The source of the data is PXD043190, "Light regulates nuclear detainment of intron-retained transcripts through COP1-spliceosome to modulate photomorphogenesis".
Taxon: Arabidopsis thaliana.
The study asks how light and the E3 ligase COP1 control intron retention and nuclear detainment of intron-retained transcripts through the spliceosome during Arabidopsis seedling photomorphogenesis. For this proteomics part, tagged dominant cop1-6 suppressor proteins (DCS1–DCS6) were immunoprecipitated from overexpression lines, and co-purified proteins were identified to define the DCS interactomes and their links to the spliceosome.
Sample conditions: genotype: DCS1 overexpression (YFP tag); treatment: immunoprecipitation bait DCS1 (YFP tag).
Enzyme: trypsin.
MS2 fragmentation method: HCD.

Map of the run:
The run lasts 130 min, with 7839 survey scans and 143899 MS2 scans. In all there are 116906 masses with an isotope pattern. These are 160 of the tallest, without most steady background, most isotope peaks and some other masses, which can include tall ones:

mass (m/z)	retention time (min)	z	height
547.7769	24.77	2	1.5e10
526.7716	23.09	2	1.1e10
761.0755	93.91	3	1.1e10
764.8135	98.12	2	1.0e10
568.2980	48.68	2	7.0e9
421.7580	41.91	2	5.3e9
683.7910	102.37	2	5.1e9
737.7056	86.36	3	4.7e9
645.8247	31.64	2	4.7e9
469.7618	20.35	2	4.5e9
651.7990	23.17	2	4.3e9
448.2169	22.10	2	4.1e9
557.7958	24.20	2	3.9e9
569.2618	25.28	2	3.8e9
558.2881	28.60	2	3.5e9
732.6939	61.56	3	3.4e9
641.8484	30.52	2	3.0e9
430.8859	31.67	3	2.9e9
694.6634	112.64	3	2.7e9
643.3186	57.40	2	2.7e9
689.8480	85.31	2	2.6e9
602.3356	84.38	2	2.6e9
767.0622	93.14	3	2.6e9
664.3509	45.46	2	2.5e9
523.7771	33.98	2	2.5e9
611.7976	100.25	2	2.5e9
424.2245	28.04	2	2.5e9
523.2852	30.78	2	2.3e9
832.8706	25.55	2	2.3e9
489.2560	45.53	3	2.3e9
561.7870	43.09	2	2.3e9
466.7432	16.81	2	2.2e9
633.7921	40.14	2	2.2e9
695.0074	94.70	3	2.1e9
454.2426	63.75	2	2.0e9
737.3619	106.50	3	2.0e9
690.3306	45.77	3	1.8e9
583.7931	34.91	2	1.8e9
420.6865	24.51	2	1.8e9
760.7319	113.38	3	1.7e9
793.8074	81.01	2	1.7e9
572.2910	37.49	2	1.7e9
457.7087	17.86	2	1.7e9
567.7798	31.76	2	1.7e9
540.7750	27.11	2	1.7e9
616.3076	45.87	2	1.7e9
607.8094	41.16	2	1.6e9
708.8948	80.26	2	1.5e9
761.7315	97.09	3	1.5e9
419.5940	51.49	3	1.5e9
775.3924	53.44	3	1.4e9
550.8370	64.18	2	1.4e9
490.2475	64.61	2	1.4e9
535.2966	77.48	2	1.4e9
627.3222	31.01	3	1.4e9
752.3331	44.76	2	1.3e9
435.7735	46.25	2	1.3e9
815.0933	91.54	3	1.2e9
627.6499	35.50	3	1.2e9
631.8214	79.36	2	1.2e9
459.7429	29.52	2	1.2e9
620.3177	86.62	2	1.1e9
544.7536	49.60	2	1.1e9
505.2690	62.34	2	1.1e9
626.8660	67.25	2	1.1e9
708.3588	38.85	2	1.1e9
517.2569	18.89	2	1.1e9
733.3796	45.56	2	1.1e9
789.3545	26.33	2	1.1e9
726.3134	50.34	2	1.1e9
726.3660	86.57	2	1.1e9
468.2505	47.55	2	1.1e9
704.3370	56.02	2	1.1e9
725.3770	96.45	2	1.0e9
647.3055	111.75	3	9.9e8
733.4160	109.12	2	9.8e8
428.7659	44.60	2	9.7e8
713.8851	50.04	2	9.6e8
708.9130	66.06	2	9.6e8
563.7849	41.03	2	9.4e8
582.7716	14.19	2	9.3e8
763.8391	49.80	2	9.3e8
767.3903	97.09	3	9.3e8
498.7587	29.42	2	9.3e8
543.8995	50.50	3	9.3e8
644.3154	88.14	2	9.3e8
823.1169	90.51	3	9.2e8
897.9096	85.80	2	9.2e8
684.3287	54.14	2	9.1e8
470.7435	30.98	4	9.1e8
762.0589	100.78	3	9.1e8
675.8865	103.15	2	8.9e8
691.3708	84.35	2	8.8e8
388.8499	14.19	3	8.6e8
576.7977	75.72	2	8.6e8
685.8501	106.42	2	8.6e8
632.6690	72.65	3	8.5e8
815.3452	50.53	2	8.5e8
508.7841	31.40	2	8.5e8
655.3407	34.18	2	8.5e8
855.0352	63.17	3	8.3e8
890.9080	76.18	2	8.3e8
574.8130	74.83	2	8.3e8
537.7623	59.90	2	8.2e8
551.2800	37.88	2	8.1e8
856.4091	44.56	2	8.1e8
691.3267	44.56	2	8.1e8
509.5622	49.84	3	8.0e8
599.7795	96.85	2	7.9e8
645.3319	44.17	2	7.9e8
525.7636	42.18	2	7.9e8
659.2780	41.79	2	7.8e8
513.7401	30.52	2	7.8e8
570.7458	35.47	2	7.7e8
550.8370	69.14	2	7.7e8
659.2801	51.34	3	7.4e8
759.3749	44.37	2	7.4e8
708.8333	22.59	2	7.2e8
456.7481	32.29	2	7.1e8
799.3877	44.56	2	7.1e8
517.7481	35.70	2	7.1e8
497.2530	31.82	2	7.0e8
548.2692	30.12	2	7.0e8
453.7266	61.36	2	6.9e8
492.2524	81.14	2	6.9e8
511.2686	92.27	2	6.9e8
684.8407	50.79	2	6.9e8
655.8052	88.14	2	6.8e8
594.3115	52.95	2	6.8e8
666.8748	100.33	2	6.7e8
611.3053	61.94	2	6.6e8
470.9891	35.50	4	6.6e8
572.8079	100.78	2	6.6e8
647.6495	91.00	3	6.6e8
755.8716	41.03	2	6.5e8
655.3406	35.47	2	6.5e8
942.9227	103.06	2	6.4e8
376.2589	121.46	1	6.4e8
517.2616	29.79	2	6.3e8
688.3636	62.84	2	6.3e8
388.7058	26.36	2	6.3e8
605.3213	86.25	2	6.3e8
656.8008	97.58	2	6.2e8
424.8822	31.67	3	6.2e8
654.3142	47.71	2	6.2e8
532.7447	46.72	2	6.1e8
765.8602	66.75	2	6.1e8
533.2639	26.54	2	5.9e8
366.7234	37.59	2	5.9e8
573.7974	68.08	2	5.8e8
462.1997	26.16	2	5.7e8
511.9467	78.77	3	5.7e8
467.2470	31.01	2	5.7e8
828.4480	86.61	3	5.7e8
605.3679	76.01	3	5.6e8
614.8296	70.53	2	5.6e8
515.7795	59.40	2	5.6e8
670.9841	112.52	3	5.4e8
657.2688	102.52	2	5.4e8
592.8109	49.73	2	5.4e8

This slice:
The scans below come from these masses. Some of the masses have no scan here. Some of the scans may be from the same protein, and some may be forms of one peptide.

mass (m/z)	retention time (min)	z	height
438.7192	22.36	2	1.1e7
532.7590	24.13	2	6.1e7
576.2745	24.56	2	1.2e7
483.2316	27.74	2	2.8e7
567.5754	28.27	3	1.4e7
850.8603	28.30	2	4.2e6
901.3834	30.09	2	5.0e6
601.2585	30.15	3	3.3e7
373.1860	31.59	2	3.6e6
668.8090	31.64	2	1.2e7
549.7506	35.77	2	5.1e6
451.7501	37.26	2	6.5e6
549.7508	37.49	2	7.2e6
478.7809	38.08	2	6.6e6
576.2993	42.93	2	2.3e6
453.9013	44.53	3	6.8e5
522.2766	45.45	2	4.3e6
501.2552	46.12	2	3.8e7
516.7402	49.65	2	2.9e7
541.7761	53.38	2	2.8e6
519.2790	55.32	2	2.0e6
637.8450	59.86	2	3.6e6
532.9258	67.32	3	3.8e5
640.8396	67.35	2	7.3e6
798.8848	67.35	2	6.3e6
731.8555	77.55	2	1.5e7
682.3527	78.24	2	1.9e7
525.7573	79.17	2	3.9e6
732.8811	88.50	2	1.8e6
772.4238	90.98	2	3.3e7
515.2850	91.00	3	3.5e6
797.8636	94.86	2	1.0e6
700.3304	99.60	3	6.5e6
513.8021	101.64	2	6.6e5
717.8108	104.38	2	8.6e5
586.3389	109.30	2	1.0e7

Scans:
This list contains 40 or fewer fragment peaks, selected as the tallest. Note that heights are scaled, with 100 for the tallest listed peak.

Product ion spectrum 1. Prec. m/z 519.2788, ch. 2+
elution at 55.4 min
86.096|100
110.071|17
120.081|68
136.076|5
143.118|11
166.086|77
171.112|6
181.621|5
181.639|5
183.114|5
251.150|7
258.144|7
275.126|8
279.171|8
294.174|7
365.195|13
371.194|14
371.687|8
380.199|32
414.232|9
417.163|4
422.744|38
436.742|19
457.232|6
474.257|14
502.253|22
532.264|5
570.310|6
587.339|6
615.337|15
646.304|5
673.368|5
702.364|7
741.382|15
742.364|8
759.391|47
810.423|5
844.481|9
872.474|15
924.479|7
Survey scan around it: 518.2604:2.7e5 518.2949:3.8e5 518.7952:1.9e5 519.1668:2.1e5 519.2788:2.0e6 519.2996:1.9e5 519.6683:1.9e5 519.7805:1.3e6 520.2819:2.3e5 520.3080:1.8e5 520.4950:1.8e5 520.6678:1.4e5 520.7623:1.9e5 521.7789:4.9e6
Call: LNHHLSGLF
Estimated probability: 0.99
From: Photosystem I P700 chlorophyll a apoprotein A2 (psaB, P56767)
Labelled peaks:
86.096 → Imm-L/I
110.071 → Imm-H
120.081 → Imm-F
143.118 → internal-GL-28
166.086 → y_1
171.112 → internal-GL
251.150 → internal-HL
258.144 → internal-LSG
275.126 → internal-HH
279.171 → y_2
365.195 → b_3
371.194 → b_7-18^2
371.687 → b_7-17^2
380.199 → b_7^2
436.742 → b_8^2
474.257 → a_4
502.253 → b_4
587.339 → a_5
615.337 → b_5
673.368 → y_6
702.364 → b_6
741.382 → b_7-18
742.364 → b_7-17
759.391 → b_7
810.423 → y_7
844.481 → a_8
872.474 → b_8
924.479 → y_8

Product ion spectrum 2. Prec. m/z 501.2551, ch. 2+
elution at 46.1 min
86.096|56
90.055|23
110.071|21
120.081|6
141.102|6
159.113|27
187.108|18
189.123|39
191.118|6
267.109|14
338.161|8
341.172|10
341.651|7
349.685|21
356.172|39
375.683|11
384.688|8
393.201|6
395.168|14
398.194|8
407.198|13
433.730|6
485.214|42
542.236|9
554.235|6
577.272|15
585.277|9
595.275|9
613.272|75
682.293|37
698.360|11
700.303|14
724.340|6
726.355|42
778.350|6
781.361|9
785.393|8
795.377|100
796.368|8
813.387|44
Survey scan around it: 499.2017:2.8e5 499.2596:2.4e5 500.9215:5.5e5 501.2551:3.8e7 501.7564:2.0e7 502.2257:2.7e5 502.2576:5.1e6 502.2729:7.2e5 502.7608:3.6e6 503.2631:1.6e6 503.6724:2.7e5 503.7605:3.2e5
Call: AFHEQLSVA
Estimated probability: 0.99
From: Tubulin alpha-2 chain (TUBA2, B9DGT7) (or a close relative)
Labelled peaks:
86.096 → Imm-L/I
90.055 → y_1
110.071 → Imm-H
120.081 → Imm-F
159.113 → internal-SV-28
187.108 → internal-SV
189.123 → y_2
191.118 → a_2
267.109 → internal-HE
338.161 → b_3-18
356.172 → b_3
395.168 → internal-HEQ
398.194 → b_7-18^2
407.198 → b_7^2
485.214 → b_4
542.236 → internal-FHEQ
585.277 → a_5
613.272 → b_5
698.360 → a_6
726.355 → b_6
785.393 → a_7
795.377 → b_7-18
796.368 → b_7-17
813.387 → b_7

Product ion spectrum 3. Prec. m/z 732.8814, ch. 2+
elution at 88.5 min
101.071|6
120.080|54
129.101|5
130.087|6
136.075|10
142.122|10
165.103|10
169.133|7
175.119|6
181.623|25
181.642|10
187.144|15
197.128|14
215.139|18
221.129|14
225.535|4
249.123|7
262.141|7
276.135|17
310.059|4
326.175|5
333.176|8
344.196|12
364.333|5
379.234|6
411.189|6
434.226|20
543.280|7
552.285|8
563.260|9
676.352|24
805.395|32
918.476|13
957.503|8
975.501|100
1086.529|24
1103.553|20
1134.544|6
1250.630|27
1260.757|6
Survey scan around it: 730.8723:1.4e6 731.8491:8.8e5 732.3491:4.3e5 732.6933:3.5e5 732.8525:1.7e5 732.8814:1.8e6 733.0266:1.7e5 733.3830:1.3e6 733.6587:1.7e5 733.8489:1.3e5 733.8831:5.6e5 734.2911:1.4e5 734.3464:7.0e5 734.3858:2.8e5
Call: LTFQGIELETADK
Estimated probability: 0.99
From: Protein TRIGALACTOSYLDIACYLGLYCEROL 5, chloroplastic (TGD5, Q8VY77)
Labelled peaks:
101.071 → Imm-Q
120.080 → Imm-F
129.101 → y_1-18
130.087 → y_1-17
187.144 → a_2
197.128 → b_2-18
215.139 → b_2
221.129 → internal-TF-28
249.123 → internal-TF
262.141 → y_2
276.135 → internal-FQ
333.176 → y_3
344.196 → b_3-18
434.226 → y_4
543.280 → y_10-18^2
552.285 → y_10^2
676.352 → y_6
805.395 → y_7
918.476 → y_8
975.501 → y_9
1086.529 → y_10-17
1103.553 → y_10
1250.630 → y_11

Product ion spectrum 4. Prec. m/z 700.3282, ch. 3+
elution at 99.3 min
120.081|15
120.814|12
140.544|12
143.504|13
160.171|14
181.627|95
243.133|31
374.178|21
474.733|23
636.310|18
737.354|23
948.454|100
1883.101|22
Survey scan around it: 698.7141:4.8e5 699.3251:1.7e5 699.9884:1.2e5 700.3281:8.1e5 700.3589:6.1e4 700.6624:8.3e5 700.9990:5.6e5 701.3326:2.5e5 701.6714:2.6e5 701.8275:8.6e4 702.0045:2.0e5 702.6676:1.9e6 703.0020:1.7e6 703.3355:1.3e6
Call: IEMELFADTTPNTAENFR
Estimated probability: 0.90
From: Peptidyl-prolyl cis-trans isomerase CYP18-4 (CYP18-4, Q42406)
Labelled peaks:
120.081 → Imm-F
243.133 → b_2
374.178 → b_3
474.733 → y_8^2
636.310 → y_5
737.354 → y_6
948.454 → y_8

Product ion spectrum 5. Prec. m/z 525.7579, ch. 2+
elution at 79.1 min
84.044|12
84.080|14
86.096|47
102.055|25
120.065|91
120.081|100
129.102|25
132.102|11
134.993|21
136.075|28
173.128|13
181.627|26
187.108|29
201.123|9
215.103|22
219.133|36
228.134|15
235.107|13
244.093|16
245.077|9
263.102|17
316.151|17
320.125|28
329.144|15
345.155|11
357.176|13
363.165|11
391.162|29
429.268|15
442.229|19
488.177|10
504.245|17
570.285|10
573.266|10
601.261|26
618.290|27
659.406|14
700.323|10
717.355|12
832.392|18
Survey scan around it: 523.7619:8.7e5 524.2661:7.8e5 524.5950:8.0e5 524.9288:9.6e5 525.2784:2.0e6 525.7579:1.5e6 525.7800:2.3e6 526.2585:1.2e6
Call: FDGALNVDVT
Estimated probability: 0.99
From: Tubulin alpha-2 chain (TUBA2, B9DGT7) (or a close relative)
Labelled peaks:
86.096 → Imm-L/I
102.055 → y_1-18
120.065 → y_1
120.081 → Imm-F
187.108 → internal-VD-28
201.123 → y_2-18
215.103 → internal-VD
219.133 → y_2
228.134 → internal-LN
235.107 → a_2
244.093 → internal-DGA
263.102 → b_2
316.151 → y_3-18
320.125 → b_3
329.144 → internal-NVD
357.176 → internal-DGAL
363.165 → a_4
391.162 → b_4
442.229 → internal-LNVD
504.245 → b_5
601.261 → b_6-17
618.290 → b_6
700.323 → b_7-17
717.355 → b_7
832.392 → b_8

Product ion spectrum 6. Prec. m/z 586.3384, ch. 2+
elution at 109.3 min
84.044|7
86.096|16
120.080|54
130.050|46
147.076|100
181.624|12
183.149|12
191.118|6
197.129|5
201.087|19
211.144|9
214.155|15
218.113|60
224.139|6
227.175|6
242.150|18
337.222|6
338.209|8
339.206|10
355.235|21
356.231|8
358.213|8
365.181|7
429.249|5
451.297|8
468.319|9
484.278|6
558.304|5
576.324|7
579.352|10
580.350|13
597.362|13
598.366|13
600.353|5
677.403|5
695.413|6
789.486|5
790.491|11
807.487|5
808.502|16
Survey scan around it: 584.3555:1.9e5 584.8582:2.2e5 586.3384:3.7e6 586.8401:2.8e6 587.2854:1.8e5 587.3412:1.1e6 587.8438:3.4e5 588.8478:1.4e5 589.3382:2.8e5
Call: QILIEPIFAQ
Estimated probability: 0.99
From: Photosystem I P700 chlorophyll a apoprotein A2 (psaB, P56767)
Labelled peaks:
84.044 → Imm-E-18
86.096 → Imm-L/I
120.080 → Imm-F
130.050 → y_1-17
147.076 → y_1
183.149 → internal-PI-28
201.087 → y_2-17
211.144 → internal-PI
214.155 → a_2
218.113 → y_2
224.139 → b_2-18
227.175 → internal-IL
242.150 → b_2
337.222 → b_3-18
338.209 → b_3-17
355.235 → b_3
358.213 → internal-PIF
365.181 → y_3
429.249 → internal-PIFA
451.297 → b_4-17
468.319 → b_4
579.352 → b_5-18
597.362 → b_5
789.486 → b_7-18

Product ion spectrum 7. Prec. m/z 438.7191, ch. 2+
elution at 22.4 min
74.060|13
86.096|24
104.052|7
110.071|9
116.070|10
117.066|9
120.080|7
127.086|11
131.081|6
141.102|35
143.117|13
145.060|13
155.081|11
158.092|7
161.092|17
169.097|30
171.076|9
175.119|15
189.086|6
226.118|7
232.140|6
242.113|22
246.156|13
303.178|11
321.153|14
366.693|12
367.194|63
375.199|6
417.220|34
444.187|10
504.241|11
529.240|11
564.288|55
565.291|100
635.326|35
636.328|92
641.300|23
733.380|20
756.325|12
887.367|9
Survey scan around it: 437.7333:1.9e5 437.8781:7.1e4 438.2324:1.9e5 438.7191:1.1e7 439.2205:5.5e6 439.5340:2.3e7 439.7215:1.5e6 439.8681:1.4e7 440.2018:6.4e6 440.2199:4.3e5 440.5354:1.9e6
Call: SGPAFNAGR
Estimated probability: 0.99
From: Photosystem I P700 chlorophyll a apoprotein A2 (psaB, P56767)
Labelled peaks:
117.066 → a_2
120.080 → Imm-F
145.060 → b_2
158.092 → y_1-17
175.119 → y_1
226.118 → internal-GPA
232.140 → y_2
242.113 → b_3
303.178 → y_3
366.693 → y_7^2
417.220 → y_4
564.288 → y_5
635.326 → y_6

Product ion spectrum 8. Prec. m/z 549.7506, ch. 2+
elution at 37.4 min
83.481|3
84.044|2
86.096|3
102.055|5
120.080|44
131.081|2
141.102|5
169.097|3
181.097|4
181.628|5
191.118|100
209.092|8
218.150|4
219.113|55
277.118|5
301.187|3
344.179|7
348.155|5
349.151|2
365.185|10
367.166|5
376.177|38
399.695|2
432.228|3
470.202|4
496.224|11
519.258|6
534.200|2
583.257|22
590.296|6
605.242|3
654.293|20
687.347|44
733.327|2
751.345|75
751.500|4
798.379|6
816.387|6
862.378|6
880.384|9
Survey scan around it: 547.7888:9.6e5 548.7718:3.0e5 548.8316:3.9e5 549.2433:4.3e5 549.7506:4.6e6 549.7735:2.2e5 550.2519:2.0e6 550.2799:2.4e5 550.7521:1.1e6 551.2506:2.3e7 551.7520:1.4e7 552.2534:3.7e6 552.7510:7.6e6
Call: AFEPASMM[Oxidation]AK
Estimated probability: 0.95
From: Tubulin alpha-2 chain (TUBA2, B9DGT7) (or a close relative)
Labelled peaks:
84.044 → Imm-E-18
102.055 → Imm-E
120.080 → Imm-F
141.102 → internal-PA-28
169.097 → internal-PA
191.118 → a_2
218.150 → y_2
219.113 → b_2
277.118 → internal-FE
301.187 → y_3-64
344.179 → y_7-64^2
348.155 → b_3
365.185 → y_3
376.177 → y_7^2
432.228 → y_4-64
496.224 → y_4
519.258 → y_5-64
534.200 → internal-PASMM[Oxidation]
583.257 → y_5
590.296 → y_6-64
605.242 → internal-PASMM[Oxidation]A
654.293 → y_6
687.347 → y_7-64
751.345 → y_7
816.387 → y_8-64
862.378 → y_8-18
880.384 → y_8

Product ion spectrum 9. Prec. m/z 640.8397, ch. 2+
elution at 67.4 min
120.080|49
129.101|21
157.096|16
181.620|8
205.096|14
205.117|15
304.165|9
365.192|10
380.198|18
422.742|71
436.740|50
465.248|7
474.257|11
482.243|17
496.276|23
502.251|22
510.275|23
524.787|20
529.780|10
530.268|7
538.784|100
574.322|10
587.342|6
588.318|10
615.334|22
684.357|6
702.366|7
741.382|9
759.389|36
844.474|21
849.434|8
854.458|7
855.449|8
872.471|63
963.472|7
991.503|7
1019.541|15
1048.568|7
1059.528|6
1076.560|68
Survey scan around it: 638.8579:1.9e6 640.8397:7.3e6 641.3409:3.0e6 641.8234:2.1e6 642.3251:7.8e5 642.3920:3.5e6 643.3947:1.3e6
Relative to scan 1, the neutral mass is about 243.12 Da heavier. The peaks in common include scan 1's b_3, b_4, b_5, b_6, b_7, b_7^2, b_8 and b_8^2.
Call: LNHHLSGLFGVS
Estimated probability: 0.99
From: Photosystem I P700 chlorophyll a apoprotein A2 (psaB, P56767)
Labelled peaks:
120.080 → Imm-F
129.101 → internal-GV-28
157.096 → internal-GV
205.096 → internal-FG
205.117 → y_2
304.165 → internal-FGV
365.192 → b_3
380.198 → b_7^2
436.740 → b_8^2
474.257 → a_4
502.251 → b_4
510.275 → b_9^2
529.780 → b_10-18^2
530.268 → b_10-17^2
538.784 → b_10^2
587.342 → a_5
588.318 → b_11^2
615.334 → b_5
684.357 → b_6-18
702.366 → b_6
741.382 → b_7-18
759.389 → b_7
844.474 → a_8
854.458 → b_8-18
855.449 → b_8-17
872.471 → b_8
1019.541 → b_9
1048.568 → a_10
1059.528 → b_10-17
1076.560 → b_10

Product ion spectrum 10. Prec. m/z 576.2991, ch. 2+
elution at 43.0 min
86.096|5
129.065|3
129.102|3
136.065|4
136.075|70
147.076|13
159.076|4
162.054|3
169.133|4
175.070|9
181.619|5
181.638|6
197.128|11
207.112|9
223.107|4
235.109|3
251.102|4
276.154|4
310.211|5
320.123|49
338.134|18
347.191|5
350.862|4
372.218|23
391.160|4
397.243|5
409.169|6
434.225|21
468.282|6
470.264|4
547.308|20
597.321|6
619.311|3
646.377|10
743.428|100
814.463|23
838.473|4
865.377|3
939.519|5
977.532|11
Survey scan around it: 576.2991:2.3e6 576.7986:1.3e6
Call: SSYAPVISAEK
Estimated probability: 0.99
From: Tubulin alpha-2 chain (TUBA2, B9DGT7) (or a close relative)
Labelled peaks:
86.096 → Imm-L/I
129.102 → y_1-18
136.075 → Imm-Y
147.076 → a_2
159.076 → internal-SA
169.133 → internal-PV-28
175.070 → b_2
197.128 → internal-PV
207.112 → internal-YA-28
223.107 → internal-SY-28
235.109 → internal-YA
251.102 → internal-SY
276.154 → y_2
310.211 → internal-PVI
320.123 → b_3-18
338.134 → b_3
347.191 → y_3
372.218 → y_7^2
391.160 → b_4-18
397.243 → internal-PVIS
409.169 → b_4
434.225 → y_4
468.282 → internal-PVISA
547.308 → y_5
597.321 → internal-PVISAE
646.377 → y_6
743.428 → y_7
814.463 → y_8
977.532 → y_9

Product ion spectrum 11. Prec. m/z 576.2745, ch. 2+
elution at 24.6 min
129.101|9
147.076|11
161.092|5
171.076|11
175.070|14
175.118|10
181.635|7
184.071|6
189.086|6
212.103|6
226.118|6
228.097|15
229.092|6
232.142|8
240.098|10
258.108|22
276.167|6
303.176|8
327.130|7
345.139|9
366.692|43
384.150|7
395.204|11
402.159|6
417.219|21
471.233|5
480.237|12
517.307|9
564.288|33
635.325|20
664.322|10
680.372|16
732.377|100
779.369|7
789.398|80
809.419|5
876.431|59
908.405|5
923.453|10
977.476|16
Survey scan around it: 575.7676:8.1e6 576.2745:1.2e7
Against scan 7, the neutral mass is about 275.11 Da heavier. Recurring here: scan 7's y_1, y_2, y_3, y_4, y_5, y_6 and y_7^2.
Call: SSTSGPAFNAGR
Estimated probability: 0.99
From: Photosystem I P700 chlorophyll a apoprotein A2 (psaB, P56767)
Labelled peaks:
147.076 → a_2
161.092 → internal-ST-28
171.076 → internal-ST-18
175.070 → b_2
175.118 → y_1
189.086 → internal-ST
226.118 → internal-GPA
232.142 → y_2
258.108 → b_3-18
303.176 → y_3
345.139 → b_4-18
366.692 → y_7^2
395.204 → y_8^2
402.159 → b_5-18
417.219 → y_4
480.237 → y_10-18^2
564.288 → y_5
635.325 → y_6
732.377 → y_7
789.398 → y_8
876.431 → y_9
977.476 → y_10

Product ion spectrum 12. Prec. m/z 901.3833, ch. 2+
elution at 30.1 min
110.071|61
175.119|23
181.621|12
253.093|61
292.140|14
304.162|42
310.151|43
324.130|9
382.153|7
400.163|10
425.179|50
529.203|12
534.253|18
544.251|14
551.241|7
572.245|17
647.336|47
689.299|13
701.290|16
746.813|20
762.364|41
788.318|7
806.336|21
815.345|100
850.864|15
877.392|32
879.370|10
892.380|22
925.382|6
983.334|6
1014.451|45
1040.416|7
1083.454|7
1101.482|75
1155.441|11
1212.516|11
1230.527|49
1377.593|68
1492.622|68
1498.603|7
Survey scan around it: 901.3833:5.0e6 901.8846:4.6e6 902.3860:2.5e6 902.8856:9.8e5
Call: TAHDFESHDDITEER
Estimated probability: 0.99
From: Photosystem I P700 chlorophyll a apoprotein A2 (psaB, P56767)
Labelled peaks:
110.071 → Imm-H
175.119 → y_1
253.093 → internal-HD
292.140 → b_3-18
304.162 → y_2
310.151 → b_3
324.130 → internal-AHD
400.163 → internal-HDF
425.179 → b_4
529.203 → internal-HDFE
534.253 → y_4
544.251 → a_5
551.241 → y_9^2
572.245 → b_5
647.336 → y_5
689.299 → y_11^2
701.290 → b_6
746.813 → y_12^2
762.364 → y_6
788.318 → b_7
806.336 → y_13-18^2
815.345 → y_13^2
850.864 → y_14^2
877.392 → y_7
892.380 → parent-18^2
925.382 → b_8
1014.451 → y_8
1040.416 → b_9
1101.482 → y_9
1155.441 → b_10
1212.516 → y_10-18
1230.527 → y_10
1377.593 → y_11
1492.622 → y_12
1498.603 → b_13

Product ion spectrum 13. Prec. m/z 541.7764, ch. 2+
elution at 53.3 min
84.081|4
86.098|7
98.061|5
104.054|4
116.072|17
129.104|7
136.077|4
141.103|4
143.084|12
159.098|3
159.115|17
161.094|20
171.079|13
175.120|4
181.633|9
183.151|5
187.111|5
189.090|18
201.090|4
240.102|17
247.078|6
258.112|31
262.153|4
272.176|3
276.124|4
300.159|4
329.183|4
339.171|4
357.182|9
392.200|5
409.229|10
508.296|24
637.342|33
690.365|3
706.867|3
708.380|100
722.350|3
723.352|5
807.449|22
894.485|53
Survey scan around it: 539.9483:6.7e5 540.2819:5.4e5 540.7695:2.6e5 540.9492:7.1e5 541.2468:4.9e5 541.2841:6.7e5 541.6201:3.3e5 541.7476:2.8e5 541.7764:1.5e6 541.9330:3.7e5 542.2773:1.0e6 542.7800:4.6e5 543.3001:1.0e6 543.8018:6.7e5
Call: STSVAEVFSR
Estimated probability: 0.99
From: Tubulin alpha-2 chain (TUBA2, B9DGT7) (or a close relative)
Labelled peaks:
159.115 → internal-SV-28
161.094 → a_2
171.079 → b_2-18
175.120 → y_1
187.111 → internal-SV
189.090 → b_2
201.090 → internal-AE
258.112 → b_3-18
262.153 → y_2
276.124 → b_3
300.159 → internal-VAE
357.182 → b_4-18
392.200 → y_3-17
409.229 → y_3
508.296 → y_4
637.342 → y_5
690.365 → y_6-18
708.380 → y_6
807.449 → y_7
894.485 → y_8

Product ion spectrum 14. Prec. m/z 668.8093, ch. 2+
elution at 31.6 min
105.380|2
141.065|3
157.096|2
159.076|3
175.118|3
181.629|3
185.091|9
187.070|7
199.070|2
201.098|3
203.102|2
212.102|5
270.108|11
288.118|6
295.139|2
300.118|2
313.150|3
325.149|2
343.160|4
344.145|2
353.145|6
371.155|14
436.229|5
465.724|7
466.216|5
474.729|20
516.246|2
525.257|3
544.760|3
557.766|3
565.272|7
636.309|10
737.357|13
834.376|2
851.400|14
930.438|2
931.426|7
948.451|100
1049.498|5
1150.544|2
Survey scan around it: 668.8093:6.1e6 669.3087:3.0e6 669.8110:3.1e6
Compared with scan 4, this peptide measures about 762.36 Da lighter. Recurring here: that scan's y_5, y_6, y_8 and y_8^2.
Call: ADTTPNTAENFR
Estimated probability: 0.99
From: Peptidyl-prolyl cis-trans isomerase CYP18-4 (CYP18-4, Q42406)
Labelled peaks:
159.076 → a_2
175.118 → y_1
185.091 → internal-TT-18
187.070 → b_2
203.102 → internal-TT
212.102 → internal-PN
270.108 → b_3-18
288.118 → b_3
295.139 → internal-TPN-18
313.150 → internal-TPN
371.155 → b_4-18
436.229 → y_3
465.724 → y_8-18^2
466.216 → y_8-17^2
474.729 → y_8^2
516.246 → y_9-18^2
525.257 → y_9^2
565.272 → y_4
636.309 → y_5
737.357 → y_6
834.376 → y_7-17
851.400 → y_7
930.438 → y_8-18
931.426 → y_8-17
948.451 → y_8
1049.498 → y_9
1150.544 → y_10

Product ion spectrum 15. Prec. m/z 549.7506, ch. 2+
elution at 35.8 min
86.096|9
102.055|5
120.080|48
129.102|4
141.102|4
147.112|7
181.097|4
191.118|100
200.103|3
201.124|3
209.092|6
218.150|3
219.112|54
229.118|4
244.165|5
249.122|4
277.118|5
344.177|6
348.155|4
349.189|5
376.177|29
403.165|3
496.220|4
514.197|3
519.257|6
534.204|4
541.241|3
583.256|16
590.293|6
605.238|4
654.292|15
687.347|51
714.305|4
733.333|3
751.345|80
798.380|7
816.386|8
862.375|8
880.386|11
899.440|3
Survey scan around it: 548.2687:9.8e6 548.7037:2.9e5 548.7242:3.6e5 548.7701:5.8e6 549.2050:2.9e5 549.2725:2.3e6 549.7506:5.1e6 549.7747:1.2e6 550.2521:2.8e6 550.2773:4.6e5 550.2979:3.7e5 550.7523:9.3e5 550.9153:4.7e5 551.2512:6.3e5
Same precursor as scan 8, but 2 min earlier. A modification may sit on another residue here, which would move the fragments between the two sites. The peaks in common include that scan's b_3, y_2, y_4, y_5, y_6, y_7, y_7^2 and y_8.
Call: AFEPASM[Oxidation]MAK
Estimated probability: 0.90
Also possible: AFEPASMM[Oxidation]AK (confidence 0.05)
The peaks do not settle the modification site.
From: Tubulin alpha-2 chain (TUBA2, B9DGT7) (or a close relative)
Labelled peaks, assuming the first:
102.055 → Imm-E
120.080 → Imm-F
129.102 → y_1-18
147.112 → y_1
191.118 → a_2
201.124 → y_2-17
218.150 → y_2
219.112 → b_2
249.122 → internal-FE-28
277.118 → internal-FE
344.177 → y_7-64^2
348.155 → b_3
349.189 → y_3
376.177 → y_7^2
403.165 → internal-PASM[Oxidation]
496.220 → y_4
519.257 → y_5-64
534.204 → internal-PASM[Oxidation]M
541.241 → parent-17^2
583.256 → y_5
590.293 → y_6-64
605.238 → internal-PASM[Oxidation]MA
654.292 → y_6
687.347 → y_7-64
733.333 → y_7-18
751.345 → y_7
816.386 → y_8-64
862.375 → y_8-18
880.386 → y_8

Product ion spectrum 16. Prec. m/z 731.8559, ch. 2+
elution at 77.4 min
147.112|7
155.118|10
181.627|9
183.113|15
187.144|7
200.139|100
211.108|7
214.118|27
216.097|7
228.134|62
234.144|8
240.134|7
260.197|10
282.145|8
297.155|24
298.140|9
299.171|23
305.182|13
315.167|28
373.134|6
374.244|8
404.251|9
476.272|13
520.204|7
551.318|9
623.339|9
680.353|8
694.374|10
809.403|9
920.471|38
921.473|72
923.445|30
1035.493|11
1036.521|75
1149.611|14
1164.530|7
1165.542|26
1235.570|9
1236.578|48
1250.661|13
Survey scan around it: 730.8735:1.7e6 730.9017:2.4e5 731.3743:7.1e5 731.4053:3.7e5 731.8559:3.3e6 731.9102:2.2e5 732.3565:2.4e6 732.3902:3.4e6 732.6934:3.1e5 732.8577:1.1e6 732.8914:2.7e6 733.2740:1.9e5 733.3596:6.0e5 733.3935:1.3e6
Call: NLAEDPEAFSELK
Estimated probability: 0.99
From: Chlorophyll a-b binding protein 2.4, chloroplastic (LHCB2.4, Q9XF87) (or a close relative)
Labelled peaks:
147.112 → y_1
200.139 → a_2
211.108 → b_2-17
228.134 → b_2
260.197 → y_2
282.145 → b_3-17
298.140 → internal-PEA
299.171 → b_3
476.272 → y_4
623.339 → y_5
694.374 → y_6
920.471 → y_8
1035.493 → y_9
1164.530 → y_10
1235.570 → y_11

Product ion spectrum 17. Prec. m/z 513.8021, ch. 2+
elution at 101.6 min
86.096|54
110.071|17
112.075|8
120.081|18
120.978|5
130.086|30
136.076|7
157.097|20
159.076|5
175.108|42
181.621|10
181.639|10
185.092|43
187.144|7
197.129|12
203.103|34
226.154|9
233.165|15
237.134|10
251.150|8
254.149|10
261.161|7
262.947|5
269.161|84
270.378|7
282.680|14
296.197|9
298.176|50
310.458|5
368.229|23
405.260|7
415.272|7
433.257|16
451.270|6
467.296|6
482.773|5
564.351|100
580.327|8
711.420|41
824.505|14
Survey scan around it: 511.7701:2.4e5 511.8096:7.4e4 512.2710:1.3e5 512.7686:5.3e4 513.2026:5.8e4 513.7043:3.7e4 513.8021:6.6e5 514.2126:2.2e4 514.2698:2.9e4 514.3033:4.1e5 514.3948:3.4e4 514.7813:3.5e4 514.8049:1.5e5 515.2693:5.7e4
Call: TTLFPVVHL
Estimated probability: 0.99
From: Monooxygenase 1 (MO1, O81815)
Labelled peaks:
86.096 → Imm-L/I
110.071 → Imm-H
120.081 → Imm-F
175.108 → a_2
185.092 → b_2-18
197.129 → internal-PV
203.103 → b_2
233.165 → internal-LF-28
237.134 → internal-VH
251.150 → y_2-18
261.161 → internal-LF
269.161 → y_2
282.680 → y_5^2
296.197 → internal-PVV
298.176 → b_3-18
368.229 → y_3
433.257 → internal-PVVH
467.296 → y_4
564.351 → y_5
711.420 → y_6
824.505 → y_7

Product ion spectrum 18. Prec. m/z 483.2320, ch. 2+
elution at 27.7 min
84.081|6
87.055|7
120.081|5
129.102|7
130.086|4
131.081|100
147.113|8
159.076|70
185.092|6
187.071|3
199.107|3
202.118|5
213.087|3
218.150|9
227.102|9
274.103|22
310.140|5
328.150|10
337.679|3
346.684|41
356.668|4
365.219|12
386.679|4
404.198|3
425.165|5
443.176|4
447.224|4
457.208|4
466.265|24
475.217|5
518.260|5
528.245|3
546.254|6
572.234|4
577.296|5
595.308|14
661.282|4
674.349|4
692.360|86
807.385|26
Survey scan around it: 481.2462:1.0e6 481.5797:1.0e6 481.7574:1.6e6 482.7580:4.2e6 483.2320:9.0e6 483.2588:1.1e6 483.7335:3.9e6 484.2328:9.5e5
Call: SADPETFAK
Estimated probability: 0.99
From: Chlorophyll a-b binding protein 2.4, chloroplastic (LHCB2.4, Q9XF87) (or a close relative)
Labelled peaks:
84.081 → Imm-K-17
120.081 → Imm-F
129.102 → y_1-18
130.086 → y_1-17
131.081 → a_2
147.113 → y_1
159.076 → b_2
185.092 → internal-DP-28
187.071 → internal-AD
199.107 → internal-PE-28
213.087 → internal-DP
218.150 → y_2
227.102 → internal-PE
274.103 → b_3
310.140 → internal-PET-18
328.150 → internal-PET
337.679 → y_6-18^2
346.684 → y_6^2
365.219 → y_3
404.198 → y_7^2
443.176 → internal-DPET
466.265 → y_4
475.217 → internal-PETF
546.254 → internal-PETFA
577.296 → y_5-18
595.308 → y_5
674.349 → y_6-18
692.360 → y_6
807.385 → y_7

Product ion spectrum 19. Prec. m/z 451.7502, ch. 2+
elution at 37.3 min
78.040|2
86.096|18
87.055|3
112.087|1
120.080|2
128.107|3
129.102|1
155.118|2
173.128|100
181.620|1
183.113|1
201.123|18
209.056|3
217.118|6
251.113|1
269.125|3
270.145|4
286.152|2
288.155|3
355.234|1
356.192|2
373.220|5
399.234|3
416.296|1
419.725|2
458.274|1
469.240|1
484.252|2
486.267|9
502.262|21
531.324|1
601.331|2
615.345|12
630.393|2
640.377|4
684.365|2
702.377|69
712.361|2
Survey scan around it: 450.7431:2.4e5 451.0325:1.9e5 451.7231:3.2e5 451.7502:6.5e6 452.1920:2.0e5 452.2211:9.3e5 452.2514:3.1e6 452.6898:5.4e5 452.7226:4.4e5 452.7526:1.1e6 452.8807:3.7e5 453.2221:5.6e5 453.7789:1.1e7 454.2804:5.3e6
Call: SLSIERPT
Estimated probability: 0.99
From: Tubulin alpha-2 chain (TUBA2, B9DGT7)
Labelled peaks:
86.096 → Imm-L/I
112.087 → Imm-R-17
173.128 → a_2
183.113 → b_2-18
201.123 → b_2
217.118 → y_2
270.145 → b_3-18
286.152 → internal-ER
288.155 → b_3
356.192 → y_3-17
373.220 → y_3
399.234 → y_7-18^2
484.252 → y_4-18
486.267 → internal-SIER
502.262 → y_4
615.345 → y_5
684.365 → y_6-18
702.377 → y_6

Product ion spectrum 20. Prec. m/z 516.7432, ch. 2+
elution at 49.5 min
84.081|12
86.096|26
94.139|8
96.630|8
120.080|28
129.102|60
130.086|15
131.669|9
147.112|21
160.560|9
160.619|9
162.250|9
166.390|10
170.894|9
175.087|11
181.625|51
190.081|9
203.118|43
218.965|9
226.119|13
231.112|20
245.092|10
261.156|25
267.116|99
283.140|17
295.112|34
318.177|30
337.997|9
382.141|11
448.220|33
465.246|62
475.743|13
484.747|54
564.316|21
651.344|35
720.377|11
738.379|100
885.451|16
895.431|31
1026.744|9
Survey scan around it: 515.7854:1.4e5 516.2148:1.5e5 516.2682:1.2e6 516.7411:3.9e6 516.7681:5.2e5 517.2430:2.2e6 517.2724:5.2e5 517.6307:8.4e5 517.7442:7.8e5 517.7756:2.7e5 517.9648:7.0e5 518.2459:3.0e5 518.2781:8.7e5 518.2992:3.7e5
Call: M[Oxidation]FSSVFGNK
Estimated probability: 0.99
From: ADP-ribosylation factor 3 (ARF3, P40940)
Labelled peaks:
84.081 → Imm-K-17
120.080 → Imm-F
129.102 → y_1-18
130.086 → y_1-17
147.112 → y_1
231.112 → b_2-64
261.156 → y_2
267.116 → a_2
295.112 → b_2
318.177 → y_3
382.141 → b_3
448.220 → y_4-17
465.246 → y_4
484.747 → parent-64^2
564.316 → y_5
651.344 → y_6
720.377 → y_7-18
738.379 → y_7
885.451 → y_8

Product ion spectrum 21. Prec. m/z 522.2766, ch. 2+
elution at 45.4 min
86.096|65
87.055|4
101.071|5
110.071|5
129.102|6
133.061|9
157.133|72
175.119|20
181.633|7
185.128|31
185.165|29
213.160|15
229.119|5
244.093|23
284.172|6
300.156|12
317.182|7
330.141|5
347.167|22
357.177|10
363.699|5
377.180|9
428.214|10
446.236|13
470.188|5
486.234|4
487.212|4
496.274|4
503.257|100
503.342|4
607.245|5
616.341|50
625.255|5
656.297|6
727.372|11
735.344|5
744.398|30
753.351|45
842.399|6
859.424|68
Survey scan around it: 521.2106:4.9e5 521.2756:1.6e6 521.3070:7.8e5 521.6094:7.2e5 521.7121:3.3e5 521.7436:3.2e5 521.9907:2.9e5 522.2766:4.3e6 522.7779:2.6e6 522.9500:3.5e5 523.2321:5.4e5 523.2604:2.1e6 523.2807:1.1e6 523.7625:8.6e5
Call: ALDQLGVGDR
Estimated probability: 0.99
From: Monooxygenase 1 (MO1, O81815)
Labelled peaks:
86.096 → Imm-L/I
101.071 → Imm-Q
157.133 → a_2
175.119 → y_1
185.128 → b_2
229.119 → internal-LD
244.093 → internal-DQ
300.156 → b_3
330.141 → y_3-17
347.167 → y_3
357.177 → internal-LDQ
363.699 → y_7-18^2
428.214 → b_4
446.236 → y_4
486.234 → y_5-17
503.257 → y_5
616.341 → y_6
727.372 → y_7-17
744.398 → y_7
842.399 → y_8-17
859.424 → y_8

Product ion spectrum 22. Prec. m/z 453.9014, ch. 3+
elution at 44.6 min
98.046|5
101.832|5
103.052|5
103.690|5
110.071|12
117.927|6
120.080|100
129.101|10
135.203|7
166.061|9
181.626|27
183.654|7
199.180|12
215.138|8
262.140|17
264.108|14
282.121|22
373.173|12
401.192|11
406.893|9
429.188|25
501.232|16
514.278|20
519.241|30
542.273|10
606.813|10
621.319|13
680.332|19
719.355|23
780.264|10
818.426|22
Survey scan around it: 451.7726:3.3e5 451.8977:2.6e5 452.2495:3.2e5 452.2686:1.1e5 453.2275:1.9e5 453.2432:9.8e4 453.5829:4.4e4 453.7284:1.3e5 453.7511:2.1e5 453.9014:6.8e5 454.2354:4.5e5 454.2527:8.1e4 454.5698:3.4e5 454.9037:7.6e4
Call: FGSHIVSIEQDK
Estimated probability: 0.99
From: Monooxygenase 1 (MO1, O81815)
Labelled peaks:
110.071 → Imm-H
120.080 → Imm-F
129.101 → y_1-18
262.140 → y_2
264.108 → internal-GSH-18
282.121 → internal-GSH
373.173 → y_3-17
401.192 → a_4
429.188 → b_4
501.232 → y_4-18
514.278 → a_5
519.241 → y_4
542.273 → b_5
606.813 → y_11^2
719.355 → y_6
818.426 → y_7

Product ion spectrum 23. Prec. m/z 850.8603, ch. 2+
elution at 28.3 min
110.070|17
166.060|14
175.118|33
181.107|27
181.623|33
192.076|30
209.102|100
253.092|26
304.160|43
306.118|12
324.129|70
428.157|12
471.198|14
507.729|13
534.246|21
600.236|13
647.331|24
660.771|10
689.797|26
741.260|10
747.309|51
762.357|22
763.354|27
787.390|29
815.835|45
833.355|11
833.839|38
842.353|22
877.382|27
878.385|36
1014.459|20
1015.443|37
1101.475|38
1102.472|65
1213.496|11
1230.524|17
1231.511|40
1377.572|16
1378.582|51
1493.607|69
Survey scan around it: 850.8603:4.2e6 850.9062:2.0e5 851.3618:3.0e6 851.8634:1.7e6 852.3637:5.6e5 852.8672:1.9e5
Against scan 12, this peptide measures about 101.05 Da lighter. The peaks in common include that scan's y_4, y_5, y_6, y_7, y_8, y_9, y_10 and y_11. Moved by the same mass: that scan's b_3 to 209.102 (b_2 here), b_4 to 324.129 (b_3 here), b_5 to 471.198 (b_4 here), b_6 to 600.236 (b_5 here).
Call: AHDFESHDDITEER
Estimated probability: 0.99
From: Photosystem I P700 chlorophyll a apoprotein A2 (psaB, P56767)
Labelled peaks:
110.070 → Imm-H
175.118 → y_1
181.107 → a_2
209.102 → b_2
253.092 → internal-HD
304.160 → y_2
306.118 → b_3-18
324.129 → b_3
471.198 → b_4
507.729 → y_8^2
534.246 → y_4
600.236 → b_5
647.331 → y_5
762.357 → y_6
842.353 → parent-17^2
877.382 → y_7
1014.459 → y_8
1101.475 → y_9
1213.496 → y_10-17
1230.524 → y_10
1377.572 → y_11

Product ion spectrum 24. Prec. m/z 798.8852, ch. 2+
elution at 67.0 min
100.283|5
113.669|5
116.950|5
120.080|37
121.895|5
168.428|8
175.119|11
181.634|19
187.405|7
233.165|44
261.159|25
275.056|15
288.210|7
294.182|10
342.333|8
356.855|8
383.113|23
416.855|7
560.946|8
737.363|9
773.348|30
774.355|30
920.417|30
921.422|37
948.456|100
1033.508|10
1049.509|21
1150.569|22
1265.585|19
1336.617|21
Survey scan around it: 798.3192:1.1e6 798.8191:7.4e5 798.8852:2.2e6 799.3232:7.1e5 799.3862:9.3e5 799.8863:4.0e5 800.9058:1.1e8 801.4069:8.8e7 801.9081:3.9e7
Against scan 14, the neutral mass is about 260.15 Da heavier. Shared peaks include that scan's y_1, y_6, y_8, y_9 and y_10.
Call: LFADTTPNTAENFR
Estimated probability: 0.99
From: Peptidyl-prolyl cis-trans isomerase CYP18-4 (CYP18-4, Q42406)
Labelled peaks:
120.080 → Imm-F
175.119 → y_1
233.165 → a_2
261.159 → b_2
737.363 → y_6
948.456 → y_8
1049.509 → y_9
1150.569 → y_10
1265.585 → y_11
1336.617 → y_12

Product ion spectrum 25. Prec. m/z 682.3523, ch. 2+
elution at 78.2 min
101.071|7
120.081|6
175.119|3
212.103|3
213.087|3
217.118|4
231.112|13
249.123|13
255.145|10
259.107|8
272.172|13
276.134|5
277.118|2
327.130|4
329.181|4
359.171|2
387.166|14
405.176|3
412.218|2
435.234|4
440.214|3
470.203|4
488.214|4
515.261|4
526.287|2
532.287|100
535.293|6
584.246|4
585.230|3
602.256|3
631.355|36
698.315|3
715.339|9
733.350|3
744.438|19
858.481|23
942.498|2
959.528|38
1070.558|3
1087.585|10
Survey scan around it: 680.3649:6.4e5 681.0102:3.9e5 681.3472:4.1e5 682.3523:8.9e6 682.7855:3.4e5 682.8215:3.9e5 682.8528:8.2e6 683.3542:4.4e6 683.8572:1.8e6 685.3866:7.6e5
Call: EFQTNLVPYPR
Estimated probability: 0.99
From: Tubulin alpha-2 chain (TUBA2, B9DGT7) (or a close relative)
Labelled peaks:
101.071 → Imm-Q
120.081 → Imm-F
175.119 → y_1
249.123 → a_2
255.145 → y_2-17
259.107 → b_2-18
272.172 → y_2
276.134 → internal-FQ
277.118 → b_2
329.181 → internal-TNL
387.166 → b_3-18
405.176 → b_3
435.234 → y_3
488.214 → b_4-18
515.261 → y_4-17
532.287 → y_4
535.293 → y_9-18^2
602.256 → b_5-18
631.355 → y_5
715.339 → b_6-18
733.350 → b_6
744.438 → y_6
858.481 → y_7
942.498 → y_8-17
959.528 → y_8
1070.558 → y_9-17
1087.585 → y_9

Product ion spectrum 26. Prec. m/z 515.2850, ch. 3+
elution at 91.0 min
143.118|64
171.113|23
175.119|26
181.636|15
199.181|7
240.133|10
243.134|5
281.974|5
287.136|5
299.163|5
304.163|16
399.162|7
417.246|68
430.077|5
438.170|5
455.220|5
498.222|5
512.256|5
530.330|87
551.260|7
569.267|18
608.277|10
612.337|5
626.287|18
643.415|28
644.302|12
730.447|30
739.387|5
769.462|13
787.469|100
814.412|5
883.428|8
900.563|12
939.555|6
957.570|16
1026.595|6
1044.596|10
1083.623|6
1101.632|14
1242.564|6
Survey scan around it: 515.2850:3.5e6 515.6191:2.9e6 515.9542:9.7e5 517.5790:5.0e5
Call: AVGGGTGSGLGSLLLER
Estimated probability: 0.99
From: Tubulin alpha-2 chain (TUBA2, B9DGT7) (or a close relative)
Labelled peaks:
143.118 → a_2
171.113 → b_2
175.119 → y_1
243.134 → internal-LE
287.136 → y_2-17
304.163 → y_2
417.246 → y_3
530.330 → y_4
569.267 → b_8-18
626.287 → b_9-18
643.415 → y_5
644.302 → b_9
730.447 → y_6
739.387 → b_10-18
769.462 → y_7-18
787.469 → y_7
814.412 → b_11
883.428 → b_12-18
900.563 → y_8
939.555 → y_9-18
957.570 → y_9
1026.595 → y_10-18
1044.596 → y_10
1083.623 → y_11-18
1101.632 → y_11

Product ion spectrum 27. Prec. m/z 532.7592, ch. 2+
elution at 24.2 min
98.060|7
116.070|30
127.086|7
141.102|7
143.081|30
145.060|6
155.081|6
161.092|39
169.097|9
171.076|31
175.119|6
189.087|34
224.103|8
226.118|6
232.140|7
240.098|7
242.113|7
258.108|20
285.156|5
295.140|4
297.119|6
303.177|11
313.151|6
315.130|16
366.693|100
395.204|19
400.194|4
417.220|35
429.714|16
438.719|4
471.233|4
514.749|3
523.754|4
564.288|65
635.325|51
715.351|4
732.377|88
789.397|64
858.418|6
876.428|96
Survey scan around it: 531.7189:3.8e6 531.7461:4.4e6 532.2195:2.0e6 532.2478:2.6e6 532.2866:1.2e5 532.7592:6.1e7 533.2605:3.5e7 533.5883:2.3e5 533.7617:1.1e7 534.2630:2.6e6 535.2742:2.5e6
Compared with scan 11, this peptide measures about 87.03 Da lighter. Recurring here: scan 11's y_4, y_5, y_6, y_7, y_7^2, y_8, y_8^2 and y_9.
Call: STSGPAFNAGR
Estimated probability: 0.99
From: Photosystem I P700 chlorophyll a apoprotein A2 (psaB, P56767)
Labelled peaks:
127.086 → internal-GP-28
141.102 → internal-PA-28
145.060 → internal-SG
155.081 → internal-GP
161.092 → a_2
169.097 → internal-PA
171.076 → b_2-18
175.119 → y_1
189.087 → b_2
224.103 → internal-SGP-18
226.118 → internal-GPA
232.140 → y_2
242.113 → internal-SGP
258.108 → b_3-18
303.177 → y_3
313.151 → internal-SGPA
315.130 → b_4-18
366.693 → y_7^2
395.204 → y_8^2
400.194 → y_4-17
417.220 → y_4
429.714 → y_9-18^2
438.719 → y_9^2
523.754 → parent-18^2
564.288 → y_5
635.325 → y_6
715.351 → y_7-17
732.377 → y_7
789.397 → y_8
858.418 → y_9-18
876.428 → y_9

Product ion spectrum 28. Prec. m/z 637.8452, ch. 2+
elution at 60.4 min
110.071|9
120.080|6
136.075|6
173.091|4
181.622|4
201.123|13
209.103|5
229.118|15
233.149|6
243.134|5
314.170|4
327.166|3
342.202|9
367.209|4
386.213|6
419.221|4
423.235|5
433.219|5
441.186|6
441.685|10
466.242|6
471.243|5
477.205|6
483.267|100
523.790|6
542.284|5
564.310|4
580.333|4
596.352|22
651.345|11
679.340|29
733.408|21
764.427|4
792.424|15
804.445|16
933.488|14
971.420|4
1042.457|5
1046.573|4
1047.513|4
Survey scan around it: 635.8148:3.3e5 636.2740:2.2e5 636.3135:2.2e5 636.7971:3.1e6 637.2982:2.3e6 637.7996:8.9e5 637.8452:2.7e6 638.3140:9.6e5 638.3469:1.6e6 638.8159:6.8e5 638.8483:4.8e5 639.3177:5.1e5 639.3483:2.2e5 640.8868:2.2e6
Call: DLLEAHIPPGGR
Estimated probability: 0.99
From: Photosystem I P700 chlorophyll a apoprotein A2 (psaB, P56767)
Labelled peaks:
110.071 → Imm-H
201.123 → a_2
209.103 → internal-AH
229.118 → b_2
243.134 → internal-LE
314.170 → internal-LEA
342.202 → b_3
367.209 → y_7^2
386.213 → y_4
466.242 → y_5-17
471.243 → b_4
483.267 → y_5
523.790 → y_10^2
542.284 → b_5
580.333 → y_11^2
596.352 → y_6
651.345 → a_6
679.340 → b_6
733.408 → y_7
764.427 → a_7
792.424 → b_7
804.445 → y_8
933.488 → y_9
1046.573 → y_10

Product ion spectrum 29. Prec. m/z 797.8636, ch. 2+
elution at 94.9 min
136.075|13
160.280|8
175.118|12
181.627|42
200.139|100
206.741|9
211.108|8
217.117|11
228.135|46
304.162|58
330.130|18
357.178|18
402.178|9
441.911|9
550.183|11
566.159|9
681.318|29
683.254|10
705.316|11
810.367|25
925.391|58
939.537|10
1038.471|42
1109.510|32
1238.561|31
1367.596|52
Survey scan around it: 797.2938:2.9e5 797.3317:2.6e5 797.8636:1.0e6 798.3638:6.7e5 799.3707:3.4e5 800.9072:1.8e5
Call: NIEEAIDEYVDER
Estimated probability: 0.99
From: Monooxygenase 1 (MO1, O81815)
Labelled peaks:
136.075 → Imm-Y
175.118 → y_1
200.139 → a_2
211.108 → b_2-17
228.135 → b_2
304.162 → y_2
330.130 → internal-EEA
357.178 → b_3
681.318 → y_5
810.367 → y_6
925.391 → y_7
1038.471 → y_8
1109.510 → y_9
1238.561 → y_10
1367.596 → y_11

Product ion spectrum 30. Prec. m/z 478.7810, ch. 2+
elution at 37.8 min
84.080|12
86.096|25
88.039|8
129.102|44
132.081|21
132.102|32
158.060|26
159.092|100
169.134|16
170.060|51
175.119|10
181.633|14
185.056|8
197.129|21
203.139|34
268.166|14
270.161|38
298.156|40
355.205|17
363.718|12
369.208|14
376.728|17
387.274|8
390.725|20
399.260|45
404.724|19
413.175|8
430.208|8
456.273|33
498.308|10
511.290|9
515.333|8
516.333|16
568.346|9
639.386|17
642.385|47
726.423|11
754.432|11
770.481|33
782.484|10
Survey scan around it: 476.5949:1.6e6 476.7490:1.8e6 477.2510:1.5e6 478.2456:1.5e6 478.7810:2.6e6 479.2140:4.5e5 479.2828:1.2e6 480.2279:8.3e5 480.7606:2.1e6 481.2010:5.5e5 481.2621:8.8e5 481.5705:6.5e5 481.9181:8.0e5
Call: WKDKPVAL
Estimated probability: 0.99
From: Photosystem I P700 chlorophyll a apoprotein A2 (psaB, P56767)
Labelled peaks:
84.080 → Imm-K-17
86.096 → Imm-L/I
88.039 → Imm-D
132.102 → y_1
159.092 → Imm-W
169.134 → internal-PV-28
197.129 → internal-PV
203.139 → y_2
268.166 → internal-PVA
298.156 → b_2-17
369.208 → b_6-17^2
399.260 → y_4
404.724 → b_7-17^2
413.175 → b_3-17
430.208 → b_3
642.385 → y_6
754.432 → b_6
770.481 → y_7

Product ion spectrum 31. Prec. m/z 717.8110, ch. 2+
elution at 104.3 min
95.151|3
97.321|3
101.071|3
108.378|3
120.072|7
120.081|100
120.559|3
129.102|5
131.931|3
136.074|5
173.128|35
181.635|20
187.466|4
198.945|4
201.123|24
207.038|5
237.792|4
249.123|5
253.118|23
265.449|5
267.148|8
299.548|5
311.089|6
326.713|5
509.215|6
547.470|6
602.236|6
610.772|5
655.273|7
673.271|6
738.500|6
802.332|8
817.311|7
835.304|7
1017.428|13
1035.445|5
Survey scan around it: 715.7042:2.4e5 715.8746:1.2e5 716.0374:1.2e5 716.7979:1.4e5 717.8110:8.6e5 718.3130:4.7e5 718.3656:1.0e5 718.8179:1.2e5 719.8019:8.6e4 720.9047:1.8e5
Call: TVGGGDDAFNTFFS
Estimated probability: 0.85
From: Tubulin alpha-2 chain (TUBA2, B9DGT7) (or a close relative)
Labelled peaks:
120.081 → Imm-F
173.128 → a_2
201.123 → b_2
249.123 → internal-TF
253.118 → y_2
602.236 → b_7
655.273 → b_8-18
673.271 → b_8
802.332 → b_9-18
1017.428 → b_11-18
1035.445 → b_11

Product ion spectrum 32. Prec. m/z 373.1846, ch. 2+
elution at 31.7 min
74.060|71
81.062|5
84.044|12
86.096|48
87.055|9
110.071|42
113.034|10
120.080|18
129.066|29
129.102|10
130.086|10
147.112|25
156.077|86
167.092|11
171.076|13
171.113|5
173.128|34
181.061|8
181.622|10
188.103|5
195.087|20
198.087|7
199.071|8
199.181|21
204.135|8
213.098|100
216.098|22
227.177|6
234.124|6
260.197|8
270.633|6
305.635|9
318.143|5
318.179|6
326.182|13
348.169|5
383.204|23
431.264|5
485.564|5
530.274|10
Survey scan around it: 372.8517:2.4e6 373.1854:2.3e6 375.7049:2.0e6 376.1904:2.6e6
Call: TNFGIGH
Estimated probability: 0.99
From: Photosystem I P700 chlorophyll a apoprotein A2 (psaB, P56767)
Labelled peaks:
74.060 → a_1
86.096 → Imm-L/I
87.055 → Imm-N
110.071 → Imm-H
120.080 → Imm-F
156.077 → y_1
171.113 → internal-GI
188.103 → a_2
195.087 → y_2-18
198.087 → b_2-18
199.071 → b_2-17
213.098 → y_2
216.098 → b_2
318.179 → internal-FGI
326.182 → y_3
383.204 → y_4
530.274 → y_5

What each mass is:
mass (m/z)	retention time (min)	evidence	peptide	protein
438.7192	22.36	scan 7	SGPAFNAGR	psaB
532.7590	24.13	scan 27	STSGPAFNAGR	psaB
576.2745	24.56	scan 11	SSTSGPAFNAGR	psaB
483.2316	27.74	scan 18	SADPETFAK	LHCB2.4 (or a close relative)
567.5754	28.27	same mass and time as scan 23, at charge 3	AHDFESHDDITEER	psaB
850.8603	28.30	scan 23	AHDFESHDDITEER	psaB
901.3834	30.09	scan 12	TAHDFESHDDITEER	psaB
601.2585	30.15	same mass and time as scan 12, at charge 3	TAHDFESHDDITEER	psaB
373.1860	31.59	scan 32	TNFGIGH	psaB
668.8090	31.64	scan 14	ADTTPNTAENFR	CYP18-4
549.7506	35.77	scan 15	AFEPASM[Oxidation]MAK (site uncertain)	TUBA2 (or a close relative)
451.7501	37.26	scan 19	SLSIERPT	TUBA2
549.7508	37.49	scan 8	AFEPASMM[Oxidation]AK	TUBA2 (or a close relative)
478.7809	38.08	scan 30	WKDKPVAL	psaB
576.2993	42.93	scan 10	SSYAPVISAEK	TUBA2 (or a close relative)
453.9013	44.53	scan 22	FGSHIVSIEQDK	MO1
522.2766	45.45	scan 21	ALDQLGVGDR	MO1
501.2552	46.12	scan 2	AFHEQLSVA	TUBA2 (or a close relative)
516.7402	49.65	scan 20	M[Oxidation]FSSVFGNK	ARF3
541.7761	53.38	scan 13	STSVAEVFSR	TUBA2 (or a close relative)
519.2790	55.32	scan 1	LNHHLSGLF	psaB
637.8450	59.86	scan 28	DLLEAHIPPGGR	psaB
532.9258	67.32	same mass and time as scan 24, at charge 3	LFADTTPNTAENFR	CYP18-4
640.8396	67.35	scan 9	LNHHLSGLFGVS	psaB
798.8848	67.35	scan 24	LFADTTPNTAENFR	CYP18-4
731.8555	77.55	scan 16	NLAEDPEAFSELK	LHCB2.4 (or a close relative)
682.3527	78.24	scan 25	EFQTNLVPYPR	TUBA2 (or a close relative)
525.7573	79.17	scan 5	FDGALNVDVT	TUBA2 (or a close relative)
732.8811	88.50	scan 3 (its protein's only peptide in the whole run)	LTFQGIELETADK	TGD5 (rests on one peptide)
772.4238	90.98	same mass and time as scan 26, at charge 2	AVGGGTGSGLGSLLLER	TUBA2 (or a close relative)
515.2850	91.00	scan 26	AVGGGTGSGLGSLLLER	TUBA2 (or a close relative)
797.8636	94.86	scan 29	NIEEAIDEYVDER	MO1
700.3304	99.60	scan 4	IEMELFADTTPNTAENFR	CYP18-4
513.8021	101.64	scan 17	TTLFPVVHL	MO1
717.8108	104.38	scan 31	TVGGGDDAFNTFFS	TUBA2 (or a close relative)
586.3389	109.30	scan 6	QILIEPIFAQ	psaB

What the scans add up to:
- Scans 1, 6, 7, 9, 11, 12, 23, 27, 28, 30 and 32: 11 peptides of Photosystem I P700 chlorophyll a apoprotein A2 (psaB, P56767). These scans cover residues 27-41, 175-186, 293-299, 303-314, 452-461, 479-490 and 693-700 of its 734 residues.
- Scans 2, 5, 8, 10, 13, 15, 19, 25, 26 and 31: 9 peptides of Tubulin alpha-2 chain (TUBA2, B9DGT7). These scans cover residues 41-54, 140-156, 216-223, 244-264, 270-289, 295-304 and 381-390 of its 450 residues. 8 of the peptides could also come from a close relative.
- Scans 4, 14 and 24: 3 peptides of Peptidyl-prolyl cis-trans isomerase CYP18-4 (CYP18-4, Q42406). These scans cover residues 20-37 of its 172 residues.
- Scans 16 and 18: 2 peptides of Chlorophyll a-b binding protein 2.4, chloroplastic (LHCB2.4, Q9XF87). These scans cover residues 86-94 and 199-211 of its 266 residues. Each could also come from a close relative.
- Scans 17, 21, 22 and 29: 4 peptides of Monooxygenase 1 (MO1, O81815). These scans cover residues 54-63, 118-138 and 333-345 of its 397 residues.